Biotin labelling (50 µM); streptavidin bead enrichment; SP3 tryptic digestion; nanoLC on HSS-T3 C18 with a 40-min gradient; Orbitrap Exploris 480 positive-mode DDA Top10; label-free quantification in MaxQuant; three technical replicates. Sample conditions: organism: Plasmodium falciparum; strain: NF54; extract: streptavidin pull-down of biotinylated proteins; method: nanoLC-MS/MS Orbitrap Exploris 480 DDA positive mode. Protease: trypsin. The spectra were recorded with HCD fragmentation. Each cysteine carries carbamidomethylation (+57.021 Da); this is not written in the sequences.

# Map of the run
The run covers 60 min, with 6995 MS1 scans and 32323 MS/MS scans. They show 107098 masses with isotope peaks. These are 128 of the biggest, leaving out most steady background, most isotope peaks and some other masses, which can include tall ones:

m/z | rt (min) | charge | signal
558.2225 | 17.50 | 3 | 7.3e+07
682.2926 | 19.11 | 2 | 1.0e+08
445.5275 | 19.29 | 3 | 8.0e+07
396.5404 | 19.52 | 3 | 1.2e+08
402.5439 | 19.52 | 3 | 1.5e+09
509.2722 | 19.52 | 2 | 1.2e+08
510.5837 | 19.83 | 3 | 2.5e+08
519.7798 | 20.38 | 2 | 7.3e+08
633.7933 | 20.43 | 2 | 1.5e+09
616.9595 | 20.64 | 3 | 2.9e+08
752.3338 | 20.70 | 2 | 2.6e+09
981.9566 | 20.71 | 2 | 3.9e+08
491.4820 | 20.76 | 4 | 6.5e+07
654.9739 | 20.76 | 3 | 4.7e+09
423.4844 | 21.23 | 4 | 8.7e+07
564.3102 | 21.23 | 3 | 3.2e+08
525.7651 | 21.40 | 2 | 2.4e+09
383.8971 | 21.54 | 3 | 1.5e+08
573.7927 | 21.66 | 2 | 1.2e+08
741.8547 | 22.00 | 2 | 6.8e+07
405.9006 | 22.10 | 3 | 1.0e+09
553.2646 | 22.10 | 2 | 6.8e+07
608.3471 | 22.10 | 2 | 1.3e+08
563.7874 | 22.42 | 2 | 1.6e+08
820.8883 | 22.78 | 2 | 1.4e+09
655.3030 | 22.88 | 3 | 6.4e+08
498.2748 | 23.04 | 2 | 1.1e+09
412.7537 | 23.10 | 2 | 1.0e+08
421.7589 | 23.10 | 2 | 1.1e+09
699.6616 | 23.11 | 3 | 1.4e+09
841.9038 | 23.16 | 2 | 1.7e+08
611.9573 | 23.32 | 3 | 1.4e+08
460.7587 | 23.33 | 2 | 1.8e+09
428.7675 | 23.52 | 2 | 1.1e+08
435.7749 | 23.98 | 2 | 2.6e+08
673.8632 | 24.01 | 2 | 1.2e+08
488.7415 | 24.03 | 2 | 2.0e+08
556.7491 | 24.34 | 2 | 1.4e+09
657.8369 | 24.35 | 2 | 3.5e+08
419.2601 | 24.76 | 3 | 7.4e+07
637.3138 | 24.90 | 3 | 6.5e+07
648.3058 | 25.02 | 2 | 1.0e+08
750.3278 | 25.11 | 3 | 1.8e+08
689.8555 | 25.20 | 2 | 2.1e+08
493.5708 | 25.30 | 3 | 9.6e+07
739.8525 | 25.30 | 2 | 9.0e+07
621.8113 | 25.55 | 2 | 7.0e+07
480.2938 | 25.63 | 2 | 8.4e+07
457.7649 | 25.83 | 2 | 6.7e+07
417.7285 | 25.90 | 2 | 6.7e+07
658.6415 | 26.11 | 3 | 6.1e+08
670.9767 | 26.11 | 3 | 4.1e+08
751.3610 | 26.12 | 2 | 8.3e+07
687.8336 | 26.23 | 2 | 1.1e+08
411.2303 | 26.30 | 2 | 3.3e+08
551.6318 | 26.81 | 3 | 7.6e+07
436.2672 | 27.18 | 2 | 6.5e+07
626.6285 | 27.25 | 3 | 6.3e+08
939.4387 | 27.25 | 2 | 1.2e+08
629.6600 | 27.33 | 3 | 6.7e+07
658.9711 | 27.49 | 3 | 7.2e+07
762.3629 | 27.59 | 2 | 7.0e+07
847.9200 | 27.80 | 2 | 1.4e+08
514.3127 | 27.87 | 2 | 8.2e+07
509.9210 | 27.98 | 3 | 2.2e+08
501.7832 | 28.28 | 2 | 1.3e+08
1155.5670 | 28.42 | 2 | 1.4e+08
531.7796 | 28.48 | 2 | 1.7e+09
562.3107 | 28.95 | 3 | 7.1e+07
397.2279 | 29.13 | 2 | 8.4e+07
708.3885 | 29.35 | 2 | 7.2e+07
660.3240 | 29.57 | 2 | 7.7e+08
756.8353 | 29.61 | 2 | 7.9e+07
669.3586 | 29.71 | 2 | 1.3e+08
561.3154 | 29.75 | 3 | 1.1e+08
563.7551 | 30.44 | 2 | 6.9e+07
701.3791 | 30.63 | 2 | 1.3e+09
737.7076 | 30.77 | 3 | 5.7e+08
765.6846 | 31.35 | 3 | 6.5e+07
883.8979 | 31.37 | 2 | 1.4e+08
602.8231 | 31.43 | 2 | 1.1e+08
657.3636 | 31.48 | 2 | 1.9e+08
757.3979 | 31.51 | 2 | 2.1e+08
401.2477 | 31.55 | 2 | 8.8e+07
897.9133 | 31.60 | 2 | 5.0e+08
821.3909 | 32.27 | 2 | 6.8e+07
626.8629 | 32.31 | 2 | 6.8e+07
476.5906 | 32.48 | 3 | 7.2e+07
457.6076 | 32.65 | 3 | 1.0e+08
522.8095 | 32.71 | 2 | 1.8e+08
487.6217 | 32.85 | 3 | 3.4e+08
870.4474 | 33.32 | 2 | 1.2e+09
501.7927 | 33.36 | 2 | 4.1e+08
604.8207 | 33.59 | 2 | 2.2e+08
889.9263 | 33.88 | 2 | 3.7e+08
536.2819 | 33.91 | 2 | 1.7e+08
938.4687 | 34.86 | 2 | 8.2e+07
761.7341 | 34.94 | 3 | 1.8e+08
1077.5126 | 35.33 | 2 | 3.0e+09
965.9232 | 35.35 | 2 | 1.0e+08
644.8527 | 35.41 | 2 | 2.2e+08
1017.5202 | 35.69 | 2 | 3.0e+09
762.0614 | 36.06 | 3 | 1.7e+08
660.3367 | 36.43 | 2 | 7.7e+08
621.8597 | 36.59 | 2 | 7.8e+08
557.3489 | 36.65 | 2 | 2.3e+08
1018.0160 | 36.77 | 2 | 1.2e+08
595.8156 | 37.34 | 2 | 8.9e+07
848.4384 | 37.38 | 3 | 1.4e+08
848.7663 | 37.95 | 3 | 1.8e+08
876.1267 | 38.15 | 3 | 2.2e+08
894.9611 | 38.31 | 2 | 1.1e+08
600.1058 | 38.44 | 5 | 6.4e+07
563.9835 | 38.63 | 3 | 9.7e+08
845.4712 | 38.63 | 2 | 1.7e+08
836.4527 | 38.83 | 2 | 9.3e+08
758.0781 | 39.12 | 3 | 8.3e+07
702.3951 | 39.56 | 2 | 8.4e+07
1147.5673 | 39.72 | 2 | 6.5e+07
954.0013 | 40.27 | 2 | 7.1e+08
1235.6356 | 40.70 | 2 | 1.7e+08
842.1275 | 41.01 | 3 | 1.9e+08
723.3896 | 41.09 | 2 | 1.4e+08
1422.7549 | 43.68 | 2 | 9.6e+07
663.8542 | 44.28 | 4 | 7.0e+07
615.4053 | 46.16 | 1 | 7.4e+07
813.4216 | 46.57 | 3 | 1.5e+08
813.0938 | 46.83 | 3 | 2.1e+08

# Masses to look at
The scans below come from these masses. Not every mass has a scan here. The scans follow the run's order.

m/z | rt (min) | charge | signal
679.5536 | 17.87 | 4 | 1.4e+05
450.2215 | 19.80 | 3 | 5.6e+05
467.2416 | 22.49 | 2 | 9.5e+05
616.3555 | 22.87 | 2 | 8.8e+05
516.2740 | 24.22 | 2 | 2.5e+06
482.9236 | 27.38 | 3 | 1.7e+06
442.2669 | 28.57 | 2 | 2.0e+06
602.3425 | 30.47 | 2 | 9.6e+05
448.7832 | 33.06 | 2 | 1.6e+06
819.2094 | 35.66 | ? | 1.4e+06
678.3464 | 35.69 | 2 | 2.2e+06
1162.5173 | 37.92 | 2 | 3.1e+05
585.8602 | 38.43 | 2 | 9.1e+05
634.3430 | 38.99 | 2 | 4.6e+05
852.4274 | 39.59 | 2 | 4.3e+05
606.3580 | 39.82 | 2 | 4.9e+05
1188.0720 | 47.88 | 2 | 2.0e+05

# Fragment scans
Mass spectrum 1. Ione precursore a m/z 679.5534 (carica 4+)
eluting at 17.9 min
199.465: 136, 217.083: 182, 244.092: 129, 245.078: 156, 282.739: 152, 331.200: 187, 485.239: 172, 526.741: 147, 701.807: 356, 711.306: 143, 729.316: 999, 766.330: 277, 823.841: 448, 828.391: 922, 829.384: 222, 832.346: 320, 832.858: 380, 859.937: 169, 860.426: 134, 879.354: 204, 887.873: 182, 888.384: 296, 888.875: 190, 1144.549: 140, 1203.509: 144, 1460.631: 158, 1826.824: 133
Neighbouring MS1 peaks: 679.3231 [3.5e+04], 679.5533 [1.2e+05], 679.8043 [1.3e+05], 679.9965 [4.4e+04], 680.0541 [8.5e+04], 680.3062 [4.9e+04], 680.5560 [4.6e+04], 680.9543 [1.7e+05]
Sequences that fit:
1) DEAKDEAKEEQEEDQLVDENSHK (confidence 0.90)
Labelled peaks: y6 (729.32), y7 (828.39), b14++ (823.84), b12++ (701.81), b13++ (766.33), b15-NH3++ (879.35), a2 (217.08), b15++ (887.87), b2 (245.08), y6-H2O (711.31), internal DQ (244.09)

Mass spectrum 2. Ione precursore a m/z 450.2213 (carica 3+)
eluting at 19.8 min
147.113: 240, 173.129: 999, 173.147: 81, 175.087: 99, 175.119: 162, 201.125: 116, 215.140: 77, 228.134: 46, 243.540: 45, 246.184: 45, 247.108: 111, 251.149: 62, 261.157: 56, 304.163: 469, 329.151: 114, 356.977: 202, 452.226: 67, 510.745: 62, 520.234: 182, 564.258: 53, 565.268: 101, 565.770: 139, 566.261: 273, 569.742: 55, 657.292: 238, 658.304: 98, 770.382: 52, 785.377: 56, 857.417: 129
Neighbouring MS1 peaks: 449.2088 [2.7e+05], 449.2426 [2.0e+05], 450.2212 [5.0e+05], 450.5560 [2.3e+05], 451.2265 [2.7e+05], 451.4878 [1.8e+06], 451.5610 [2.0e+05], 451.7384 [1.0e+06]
Sequences that fit:
1) SIQYSLHTDER (confidence 0.99)
Labelled peaks: a2 (173.13), y2 (304.16), y9-NH3++ (566.26), y5 (657.29), y4 (520.23), y1 (175.12), y9-H2O++ (565.77), y7 (857.42), b2 (201.13), y5++ (329.15), internal LH (251.15), y8++ (510.75), y6 (770.38)

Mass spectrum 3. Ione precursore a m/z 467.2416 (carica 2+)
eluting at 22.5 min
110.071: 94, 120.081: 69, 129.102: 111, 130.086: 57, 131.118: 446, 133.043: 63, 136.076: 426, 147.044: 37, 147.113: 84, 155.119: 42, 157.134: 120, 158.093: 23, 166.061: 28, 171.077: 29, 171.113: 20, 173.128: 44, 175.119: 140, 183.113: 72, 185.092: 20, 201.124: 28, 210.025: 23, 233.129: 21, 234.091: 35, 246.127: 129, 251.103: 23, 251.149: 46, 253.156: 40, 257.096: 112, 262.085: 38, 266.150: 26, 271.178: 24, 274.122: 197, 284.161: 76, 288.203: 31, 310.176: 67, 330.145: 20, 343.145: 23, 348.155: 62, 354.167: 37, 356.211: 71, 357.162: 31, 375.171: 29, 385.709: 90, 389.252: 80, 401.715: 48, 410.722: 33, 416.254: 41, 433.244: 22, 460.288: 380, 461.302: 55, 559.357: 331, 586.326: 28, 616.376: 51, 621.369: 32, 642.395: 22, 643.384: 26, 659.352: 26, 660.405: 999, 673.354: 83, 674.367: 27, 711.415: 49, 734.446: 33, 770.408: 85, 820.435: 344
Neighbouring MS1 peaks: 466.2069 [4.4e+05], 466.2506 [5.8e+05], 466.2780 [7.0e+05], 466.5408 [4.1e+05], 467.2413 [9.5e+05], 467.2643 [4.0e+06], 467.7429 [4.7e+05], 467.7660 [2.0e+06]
Sequences that fit:
1) YPSYIYK (confidence 0.99)
Labelled peaks: Imm-Y (136.08), y1-H2O (129.10), y6++ (385.71), y6 (770.41), y1 (147.11), y5 (673.35), y2 (310.18), b3 (348.16), y1-NH3 (130.09), y4 (586.33), a2 (233.13), b3-H2O (330.15)
Another precursor seems to contribute: LCTVATLR (2+, m/z 467.26): y1 (175.12), b2 (274.12), y2 (288.20), b3 (375.17), y3 (389.25), y4 (460.29), y5 (559.36), y6 (660.41), y7 (820.44)

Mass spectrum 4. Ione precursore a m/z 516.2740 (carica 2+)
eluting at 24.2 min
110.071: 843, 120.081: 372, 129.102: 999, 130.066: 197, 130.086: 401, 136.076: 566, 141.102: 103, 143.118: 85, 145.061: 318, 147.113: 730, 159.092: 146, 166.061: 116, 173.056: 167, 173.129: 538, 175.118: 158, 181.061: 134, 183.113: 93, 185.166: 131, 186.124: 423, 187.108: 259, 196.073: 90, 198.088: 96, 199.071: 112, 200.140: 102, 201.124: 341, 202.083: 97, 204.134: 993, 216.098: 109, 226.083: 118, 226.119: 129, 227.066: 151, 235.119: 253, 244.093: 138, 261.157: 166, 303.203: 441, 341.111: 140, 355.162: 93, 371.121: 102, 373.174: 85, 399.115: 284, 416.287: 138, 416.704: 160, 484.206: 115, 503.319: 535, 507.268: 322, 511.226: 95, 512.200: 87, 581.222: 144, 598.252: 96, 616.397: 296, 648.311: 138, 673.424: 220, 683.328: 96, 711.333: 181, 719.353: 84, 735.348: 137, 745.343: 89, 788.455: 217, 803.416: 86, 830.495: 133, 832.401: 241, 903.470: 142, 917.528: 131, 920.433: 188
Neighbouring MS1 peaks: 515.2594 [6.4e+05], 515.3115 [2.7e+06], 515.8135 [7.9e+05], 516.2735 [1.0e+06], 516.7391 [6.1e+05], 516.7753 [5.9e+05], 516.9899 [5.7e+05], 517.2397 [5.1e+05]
Sequences that fit: not identified

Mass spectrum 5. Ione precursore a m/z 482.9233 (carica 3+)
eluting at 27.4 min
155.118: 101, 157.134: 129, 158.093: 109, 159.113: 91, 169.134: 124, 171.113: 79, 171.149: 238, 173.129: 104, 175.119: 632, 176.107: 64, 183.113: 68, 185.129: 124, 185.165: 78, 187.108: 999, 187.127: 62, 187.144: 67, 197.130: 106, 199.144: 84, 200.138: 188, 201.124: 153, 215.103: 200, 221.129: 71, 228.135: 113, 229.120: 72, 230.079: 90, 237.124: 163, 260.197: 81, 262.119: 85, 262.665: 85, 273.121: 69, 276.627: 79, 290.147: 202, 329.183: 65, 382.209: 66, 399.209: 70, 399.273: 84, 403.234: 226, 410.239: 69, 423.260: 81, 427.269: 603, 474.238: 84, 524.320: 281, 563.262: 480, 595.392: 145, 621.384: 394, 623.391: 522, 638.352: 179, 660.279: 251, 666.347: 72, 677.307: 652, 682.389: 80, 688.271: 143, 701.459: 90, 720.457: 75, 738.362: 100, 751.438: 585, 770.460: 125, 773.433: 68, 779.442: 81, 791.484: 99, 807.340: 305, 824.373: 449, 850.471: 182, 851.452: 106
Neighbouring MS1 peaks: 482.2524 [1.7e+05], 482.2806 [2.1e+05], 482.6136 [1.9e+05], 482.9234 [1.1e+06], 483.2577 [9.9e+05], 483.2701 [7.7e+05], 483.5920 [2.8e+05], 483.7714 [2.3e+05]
Sequences that fit:
1) KINAPVFNCLDR (confidence 0.99)
Labelled peaks: y5 (677.31), y1 (175.12), b4 (427.27), b6 (623.39), y4 (563.26), y6 (824.37), y6-NH3 (807.34), b5 (524.32), y5-NH3 (660.28), y3 (403.23), y2 (290.15), internal IN-CO (200.14), internal LD-CO (201.12), a6 (595.39), b7 (770.46), internal PV-CO (169.13), internal IN (228.14), y1-NH3 (158.09), internal PV (197.13), internal FN (262.12), b5++ (262.67), a4 (399.27), internal LD (229.12), b4-NH3 (410.24), y2-NH3 (273.12), internal NAPV (382.21)

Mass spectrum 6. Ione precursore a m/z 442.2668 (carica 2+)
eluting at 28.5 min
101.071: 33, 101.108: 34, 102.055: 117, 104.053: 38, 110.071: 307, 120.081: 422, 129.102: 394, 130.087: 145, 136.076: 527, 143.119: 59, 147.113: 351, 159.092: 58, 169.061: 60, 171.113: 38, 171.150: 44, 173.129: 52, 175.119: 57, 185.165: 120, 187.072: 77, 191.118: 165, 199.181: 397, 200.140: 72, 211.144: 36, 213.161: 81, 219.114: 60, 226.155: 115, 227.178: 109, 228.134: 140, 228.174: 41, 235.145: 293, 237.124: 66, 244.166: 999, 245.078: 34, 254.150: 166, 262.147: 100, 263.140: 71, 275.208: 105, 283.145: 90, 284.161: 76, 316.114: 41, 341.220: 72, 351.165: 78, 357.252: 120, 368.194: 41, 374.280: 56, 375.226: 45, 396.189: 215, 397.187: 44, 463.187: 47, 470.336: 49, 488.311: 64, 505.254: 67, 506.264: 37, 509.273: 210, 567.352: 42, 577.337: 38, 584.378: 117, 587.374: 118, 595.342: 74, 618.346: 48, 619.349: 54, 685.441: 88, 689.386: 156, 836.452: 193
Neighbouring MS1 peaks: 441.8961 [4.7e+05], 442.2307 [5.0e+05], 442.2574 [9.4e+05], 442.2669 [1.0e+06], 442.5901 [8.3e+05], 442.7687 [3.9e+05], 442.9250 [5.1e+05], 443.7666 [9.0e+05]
Sequences that fit:
1) EGINLIPK (confidence 0.99)
Labelled peaks: y2 (244.17), y1-H2O (129.10), y1 (147.11), b4-H2O (396.19), b5-H2O (509.27), y1-NH3 (130.09), y3 (357.25), y5 (584.38), a1 (102.06), y2-H2O (226.16), b2 (187.07), internal INL (341.22), b2-H2O (169.06), y4 (470.34), y5-NH3 (567.35), Imm-K (101.11)
Another precursor seems to contribute: IIVYFADEVKK (3+, m/z 442.26): b2 (227.18), y2 (275.21), y3 (374.28), y5 (618.35), y6 (689.39), y7 (836.45)

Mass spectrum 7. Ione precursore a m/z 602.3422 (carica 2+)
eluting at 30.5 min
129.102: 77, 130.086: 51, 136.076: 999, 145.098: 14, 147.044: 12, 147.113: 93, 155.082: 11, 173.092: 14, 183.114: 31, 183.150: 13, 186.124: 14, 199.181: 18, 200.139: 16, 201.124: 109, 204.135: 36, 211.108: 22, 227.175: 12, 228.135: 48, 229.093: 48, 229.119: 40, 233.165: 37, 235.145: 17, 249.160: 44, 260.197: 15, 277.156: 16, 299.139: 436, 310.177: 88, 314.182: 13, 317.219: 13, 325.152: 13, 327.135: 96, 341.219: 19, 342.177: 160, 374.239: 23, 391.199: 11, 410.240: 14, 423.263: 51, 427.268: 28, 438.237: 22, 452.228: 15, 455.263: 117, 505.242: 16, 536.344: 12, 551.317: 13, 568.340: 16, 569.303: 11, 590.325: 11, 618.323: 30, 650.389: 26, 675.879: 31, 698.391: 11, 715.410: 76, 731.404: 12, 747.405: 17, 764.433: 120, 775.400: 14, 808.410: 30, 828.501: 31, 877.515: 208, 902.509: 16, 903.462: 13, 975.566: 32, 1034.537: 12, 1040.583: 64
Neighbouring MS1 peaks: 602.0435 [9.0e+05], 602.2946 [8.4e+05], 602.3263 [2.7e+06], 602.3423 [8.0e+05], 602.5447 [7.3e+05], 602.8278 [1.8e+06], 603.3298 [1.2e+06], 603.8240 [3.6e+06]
Sequences that fit:
1) EVFINNINIK (confidence 0.90)
Labelled peaks: a2 (201.12), y1 (147.11), y1-H2O (129.10), y6 (715.41), y1-NH3 (130.09), b2 (229.12), y8 (975.57), y7 (828.50), y3 (374.24), b2-H2O (211.11), y2 (260.20), y6-NH3 (698.39)

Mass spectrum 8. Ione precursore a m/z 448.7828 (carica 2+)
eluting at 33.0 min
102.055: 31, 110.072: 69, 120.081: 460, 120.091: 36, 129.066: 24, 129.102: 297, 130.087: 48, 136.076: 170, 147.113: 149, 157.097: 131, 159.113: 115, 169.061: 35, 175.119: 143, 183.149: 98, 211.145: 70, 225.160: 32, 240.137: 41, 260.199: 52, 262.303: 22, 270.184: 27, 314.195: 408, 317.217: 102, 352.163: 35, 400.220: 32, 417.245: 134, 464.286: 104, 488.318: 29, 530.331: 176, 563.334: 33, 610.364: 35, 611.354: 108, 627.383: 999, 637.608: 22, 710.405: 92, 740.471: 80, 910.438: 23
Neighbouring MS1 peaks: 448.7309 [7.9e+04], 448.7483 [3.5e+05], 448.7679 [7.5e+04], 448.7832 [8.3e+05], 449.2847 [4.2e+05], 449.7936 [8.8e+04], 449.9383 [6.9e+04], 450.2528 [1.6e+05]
Sequences that fit:
1) GVIPLLER (confidence 0.99)
Labelled peaks: y5 (627.38), y5++ (314.20), a2 (129.10), y4 (530.33), y1 (175.12), y3 (417.25), b2 (157.10), internal IP-CO (183.15), y6 (740.47), internal IP (211.15), y3-NH3 (400.22), Imm-E (102.06), b3 (270.18)

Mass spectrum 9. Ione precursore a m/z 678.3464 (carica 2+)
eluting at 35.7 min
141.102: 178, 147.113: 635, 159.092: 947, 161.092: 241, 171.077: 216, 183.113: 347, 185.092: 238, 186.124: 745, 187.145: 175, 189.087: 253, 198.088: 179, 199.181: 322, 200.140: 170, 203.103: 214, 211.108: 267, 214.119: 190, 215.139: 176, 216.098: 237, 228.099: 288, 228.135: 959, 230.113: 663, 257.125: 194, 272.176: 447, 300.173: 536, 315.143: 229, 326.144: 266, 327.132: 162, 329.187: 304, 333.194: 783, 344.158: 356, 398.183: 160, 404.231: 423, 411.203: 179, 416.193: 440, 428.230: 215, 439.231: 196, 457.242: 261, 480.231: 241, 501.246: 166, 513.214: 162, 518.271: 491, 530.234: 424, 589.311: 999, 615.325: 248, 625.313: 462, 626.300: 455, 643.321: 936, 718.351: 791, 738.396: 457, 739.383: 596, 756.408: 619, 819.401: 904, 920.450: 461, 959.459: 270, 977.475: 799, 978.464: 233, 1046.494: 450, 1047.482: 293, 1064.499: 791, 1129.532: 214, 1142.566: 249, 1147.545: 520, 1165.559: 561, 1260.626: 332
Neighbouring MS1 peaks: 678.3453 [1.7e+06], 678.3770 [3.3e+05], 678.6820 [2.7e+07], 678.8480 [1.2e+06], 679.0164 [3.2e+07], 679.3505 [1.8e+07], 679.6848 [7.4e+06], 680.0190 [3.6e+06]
Sequences that fit:
1) NVEESLFNYIK (confidence 0.90)
Labelled peaks: b7 (819.40), a2 (186.12), y1 (147.11), y9 (1142.57), b2 (214.12)
Another precursor seems to contribute: INTQWLLTSGTTEANAWK (3+, m/z 678.68): b2 (228.14), y2 (333.19), y3 (404.23), b4 (457.24), y4 (518.27), y5 (589.31), b5 (643.32), y6 (718.35), b6 (756.41), y8 (920.45), y9 (977.48), y10 (1064.50)

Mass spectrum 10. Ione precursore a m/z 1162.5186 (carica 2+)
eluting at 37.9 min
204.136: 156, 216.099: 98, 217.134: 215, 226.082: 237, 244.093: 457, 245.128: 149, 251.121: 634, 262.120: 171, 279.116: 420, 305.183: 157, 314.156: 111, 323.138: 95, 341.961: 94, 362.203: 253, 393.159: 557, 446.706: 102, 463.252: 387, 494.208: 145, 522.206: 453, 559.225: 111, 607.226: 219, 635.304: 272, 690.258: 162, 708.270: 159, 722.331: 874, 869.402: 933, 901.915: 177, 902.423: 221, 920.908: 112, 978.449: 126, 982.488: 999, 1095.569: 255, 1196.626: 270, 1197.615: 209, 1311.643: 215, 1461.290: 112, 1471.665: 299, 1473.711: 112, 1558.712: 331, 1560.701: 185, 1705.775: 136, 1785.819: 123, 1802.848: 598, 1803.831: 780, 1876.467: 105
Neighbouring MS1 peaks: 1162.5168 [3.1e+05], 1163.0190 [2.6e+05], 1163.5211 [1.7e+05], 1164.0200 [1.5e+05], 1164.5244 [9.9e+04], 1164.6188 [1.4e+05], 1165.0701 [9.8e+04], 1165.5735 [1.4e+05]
Sequences that fit:
1) MFNEPFSCDTILFSGDTGTGK (confidence 0.99)
Labelled peaks: y10 (982.49), y9 (869.40), y8 (722.33), a2 (251.12), y17 (1802.85), b3 (393.16), internal NE (244.09), b4 (522.21), b2 (279.12), y5 (463.25), y15 (1558.71), y14 (1471.67), y7 (635.30), y12 (1196.63), y11 (1095.57), y4 (362.20), internal NE-H2O (226.08), y17++ iso1 (902.42), internal PF-CO (217.13), y13 (1311.64), y17++ (901.92), internal FN (262.12), internal PFSCDT (708.27), y3 (305.18), y2 (204.14), internal PF (245.13), a4 (494.21), y16 (1705.78), y17-NH3 (1785.82), internal GTG (216.10)

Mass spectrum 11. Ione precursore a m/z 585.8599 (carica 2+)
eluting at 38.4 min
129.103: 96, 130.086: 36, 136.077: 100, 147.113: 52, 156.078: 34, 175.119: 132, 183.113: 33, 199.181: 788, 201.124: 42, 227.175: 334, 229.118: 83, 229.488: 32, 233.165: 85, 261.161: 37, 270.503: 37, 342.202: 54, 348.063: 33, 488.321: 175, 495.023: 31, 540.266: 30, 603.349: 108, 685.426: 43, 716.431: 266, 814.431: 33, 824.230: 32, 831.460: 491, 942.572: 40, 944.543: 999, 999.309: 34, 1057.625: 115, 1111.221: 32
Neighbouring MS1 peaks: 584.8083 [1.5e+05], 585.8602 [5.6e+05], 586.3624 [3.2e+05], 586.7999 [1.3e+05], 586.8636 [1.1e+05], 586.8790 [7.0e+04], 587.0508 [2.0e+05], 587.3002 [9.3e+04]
Sequences that fit:
1) IIIDLDTIVR (confidence 0.99)
Labelled peaks: y8 (944.54), a2 (199.18), y7 (831.46), b2 (227.18), y6 (716.43), y4 (488.32), y1 (175.12), y9 (1057.63), y5 (603.35), internal ID (229.12), internal IID (342.20), internal ID-CO (201.12), y7-NH3 (814.43)

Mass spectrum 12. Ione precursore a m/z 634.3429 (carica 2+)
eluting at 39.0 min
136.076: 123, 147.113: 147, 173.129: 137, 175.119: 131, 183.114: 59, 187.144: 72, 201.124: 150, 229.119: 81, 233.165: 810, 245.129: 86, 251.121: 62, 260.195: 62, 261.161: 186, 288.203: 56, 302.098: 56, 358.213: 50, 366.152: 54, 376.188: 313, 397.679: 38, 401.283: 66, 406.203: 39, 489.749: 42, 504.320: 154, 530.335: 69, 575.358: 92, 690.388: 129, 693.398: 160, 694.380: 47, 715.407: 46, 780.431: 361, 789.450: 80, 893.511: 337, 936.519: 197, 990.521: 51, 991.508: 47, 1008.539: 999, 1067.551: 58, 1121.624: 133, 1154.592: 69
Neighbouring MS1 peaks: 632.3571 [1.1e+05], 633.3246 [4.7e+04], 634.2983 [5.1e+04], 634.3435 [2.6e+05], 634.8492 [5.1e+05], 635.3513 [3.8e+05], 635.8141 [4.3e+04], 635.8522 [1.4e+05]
Sequences that fit:
1) ISMFVDAPFIK (confidence 0.99)
Labelled peaks: y8 (936.52), y4 (504.32), b2 (201.12), y1 (147.11), a2 (173.13), y6 (690.39), y5 (575.36), y7 (789.45), y10 (1154.59), y2 (260.20), b2-H2O (183.11), y9 (1067.55), internal PFI (358.21)

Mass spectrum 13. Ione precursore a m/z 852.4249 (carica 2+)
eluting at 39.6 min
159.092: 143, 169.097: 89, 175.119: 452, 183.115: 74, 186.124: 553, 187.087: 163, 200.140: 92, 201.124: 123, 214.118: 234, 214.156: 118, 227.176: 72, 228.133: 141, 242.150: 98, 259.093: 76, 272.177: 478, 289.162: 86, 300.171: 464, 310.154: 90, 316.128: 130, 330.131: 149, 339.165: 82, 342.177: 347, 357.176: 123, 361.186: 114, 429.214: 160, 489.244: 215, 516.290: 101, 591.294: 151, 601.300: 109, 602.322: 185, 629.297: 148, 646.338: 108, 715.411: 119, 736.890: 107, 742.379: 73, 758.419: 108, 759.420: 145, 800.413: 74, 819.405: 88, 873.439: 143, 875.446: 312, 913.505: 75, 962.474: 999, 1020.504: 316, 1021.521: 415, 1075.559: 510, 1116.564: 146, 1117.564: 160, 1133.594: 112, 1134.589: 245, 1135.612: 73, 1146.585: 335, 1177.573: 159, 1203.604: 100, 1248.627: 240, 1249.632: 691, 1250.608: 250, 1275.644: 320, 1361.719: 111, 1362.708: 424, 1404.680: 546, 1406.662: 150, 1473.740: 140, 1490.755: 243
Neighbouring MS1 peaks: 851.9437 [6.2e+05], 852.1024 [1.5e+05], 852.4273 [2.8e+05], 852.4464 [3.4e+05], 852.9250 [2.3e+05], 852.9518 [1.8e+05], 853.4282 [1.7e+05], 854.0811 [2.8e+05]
Sequences that fit:
1) LWEEAISCLIQADR (confidence 0.99)
Labelled peaks: y8 (962.47), y12 (1404.68), y9 (1075.56), a2 (272.18), b2 (300.17), y1 (175.12), y10 (1146.59), y11 (1275.64), y7 (875.45), y4 (489.24), y5 (602.32), b3 (429.21), internal EEA (330.13), b5 (629.30), Imm-W (159.09), internal WE (316.13), internal IS (201.12), y6 (715.41), internal IQ-CO (214.16), y3 (361.19), a5 (601.30), internal IQ (242.15), internal EE (259.09), internal IS-H2O (183.12), b6 (742.38), internal LI (227.18)
Another precursor seems to contribute: NVQIDIFDIENINR (2+, m/z 851.95): b2 (214.12), y2 (289.16), b3 (342.18), y4 (516.29), y6 (758.42), y7 (873.44), y9 (1133.59), y10 (1248.63)

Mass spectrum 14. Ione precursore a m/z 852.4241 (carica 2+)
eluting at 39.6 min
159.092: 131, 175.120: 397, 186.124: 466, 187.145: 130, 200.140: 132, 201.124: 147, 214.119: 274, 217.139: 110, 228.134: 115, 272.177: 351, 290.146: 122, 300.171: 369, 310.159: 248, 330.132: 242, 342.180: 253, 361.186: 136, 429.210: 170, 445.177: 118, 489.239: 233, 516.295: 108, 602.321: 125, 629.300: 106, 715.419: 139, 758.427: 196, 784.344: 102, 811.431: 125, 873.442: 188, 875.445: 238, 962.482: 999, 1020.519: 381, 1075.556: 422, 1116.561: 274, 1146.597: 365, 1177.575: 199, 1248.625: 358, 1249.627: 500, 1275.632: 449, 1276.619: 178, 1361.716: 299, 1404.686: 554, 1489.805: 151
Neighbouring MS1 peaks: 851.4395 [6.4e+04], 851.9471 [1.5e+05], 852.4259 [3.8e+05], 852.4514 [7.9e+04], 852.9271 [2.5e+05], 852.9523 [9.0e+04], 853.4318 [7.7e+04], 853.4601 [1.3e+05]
Same precursor as scan 13 and at about the same time. The peaks in common include that scan's y5, y6, y7, y8, y9, y10, y11 and y12.
Sequences that fit:
1) LWEEAISCLIQADR (confidence 0.99)
Labelled peaks: y8 (962.48), y12 (1404.69), y11 (1275.63), y9 (1075.56), y1 (175.12), b2 (300.17), y10 (1146.60), a2 (272.18), internal EEA (330.13), y7 (875.45), y4 (489.24), b3 (429.21), internal IS (201.12), y6 (715.42), y3 (361.19), Imm-W (159.09), y5 (602.32), y2 (290.15), internal WEE (445.18), b5 (629.30)
Another precursor seems to contribute: NVQIDIFDIENINR (2+, m/z 851.95): b2 (214.12), b3 (342.18), y7 (873.44), y8 (1020.52), y10 (1248.63), y11 (1361.72)

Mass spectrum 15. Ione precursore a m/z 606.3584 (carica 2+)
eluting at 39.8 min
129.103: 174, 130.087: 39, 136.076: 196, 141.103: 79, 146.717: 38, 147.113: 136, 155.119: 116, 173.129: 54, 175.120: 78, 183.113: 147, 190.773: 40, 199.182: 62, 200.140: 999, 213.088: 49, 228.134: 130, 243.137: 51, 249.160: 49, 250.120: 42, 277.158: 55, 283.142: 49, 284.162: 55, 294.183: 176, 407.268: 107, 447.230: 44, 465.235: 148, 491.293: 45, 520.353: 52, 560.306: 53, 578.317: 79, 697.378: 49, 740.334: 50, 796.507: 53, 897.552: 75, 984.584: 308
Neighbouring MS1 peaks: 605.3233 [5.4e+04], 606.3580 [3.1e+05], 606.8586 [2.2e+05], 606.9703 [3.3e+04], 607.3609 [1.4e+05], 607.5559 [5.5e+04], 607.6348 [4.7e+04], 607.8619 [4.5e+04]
Sequences that fit:
1) NISTLYIIFK (confidence 0.99)
Labelled peaks: a2 (200.14), y8 (984.58), Imm-Y (136.08), y2 (294.18), y1-H2O (129.10), internal STLY (465.24), y1 (147.11), b2 (228.13), y3 (407.27), y7 (897.55), y2-NH3 (277.16), y6 (796.51), y4 (520.35), internal TLYI (491.29), y1-NH3 (130.09)

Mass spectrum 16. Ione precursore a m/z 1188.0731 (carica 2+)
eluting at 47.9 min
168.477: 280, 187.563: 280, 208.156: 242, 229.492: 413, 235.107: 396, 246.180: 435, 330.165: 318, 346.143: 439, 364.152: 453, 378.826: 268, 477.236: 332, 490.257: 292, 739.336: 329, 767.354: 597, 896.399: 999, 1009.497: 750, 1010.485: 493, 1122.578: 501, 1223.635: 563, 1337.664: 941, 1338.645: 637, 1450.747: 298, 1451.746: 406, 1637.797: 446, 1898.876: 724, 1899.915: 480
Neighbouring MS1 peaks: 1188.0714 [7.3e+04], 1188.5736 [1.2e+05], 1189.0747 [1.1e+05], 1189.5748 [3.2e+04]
Sequences that fit:
1) FSELFDDALNTLIENYEDVK (confidence 0.99)
Labelled peaks: y7 (896.40), y11 (1337.66), y8 (1009.50), y16 (1898.88), y6 (767.35), y10 (1223.64), y9 (1122.58), b3 (364.15), b3-H2O (346.14), y2 (246.18), y12 iso1 (1451.75), b2 (235.11), b4 (477.24), b6 (739.34), internal SEL (330.17), y12 (1450.75), y4 (490.26)

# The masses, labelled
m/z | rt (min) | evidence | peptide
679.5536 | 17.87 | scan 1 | DEAKDEAKEEQEEDQLVDENSHK
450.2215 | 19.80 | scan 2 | SIQYSLHTDER
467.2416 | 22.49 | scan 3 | YPSYIYK
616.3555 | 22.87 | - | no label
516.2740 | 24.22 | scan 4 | no label
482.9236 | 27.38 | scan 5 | KINAPVFNCLDR
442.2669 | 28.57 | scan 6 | EGINLIPK
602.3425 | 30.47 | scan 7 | EVFINNINIK
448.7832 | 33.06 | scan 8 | GVIPLLER
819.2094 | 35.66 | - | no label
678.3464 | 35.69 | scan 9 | NVEESLFNYIK
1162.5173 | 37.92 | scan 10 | MFNEPFSCDTILFSGDTGTGK
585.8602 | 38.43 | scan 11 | IIIDLDTIVR
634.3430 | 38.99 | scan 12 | ISMFVDAPFIK
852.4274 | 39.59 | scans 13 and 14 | LWEEAISCLIQADR
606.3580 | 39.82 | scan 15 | NISTLYIIFK
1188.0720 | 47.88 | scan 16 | FSELFDDALNTLIENYEDVK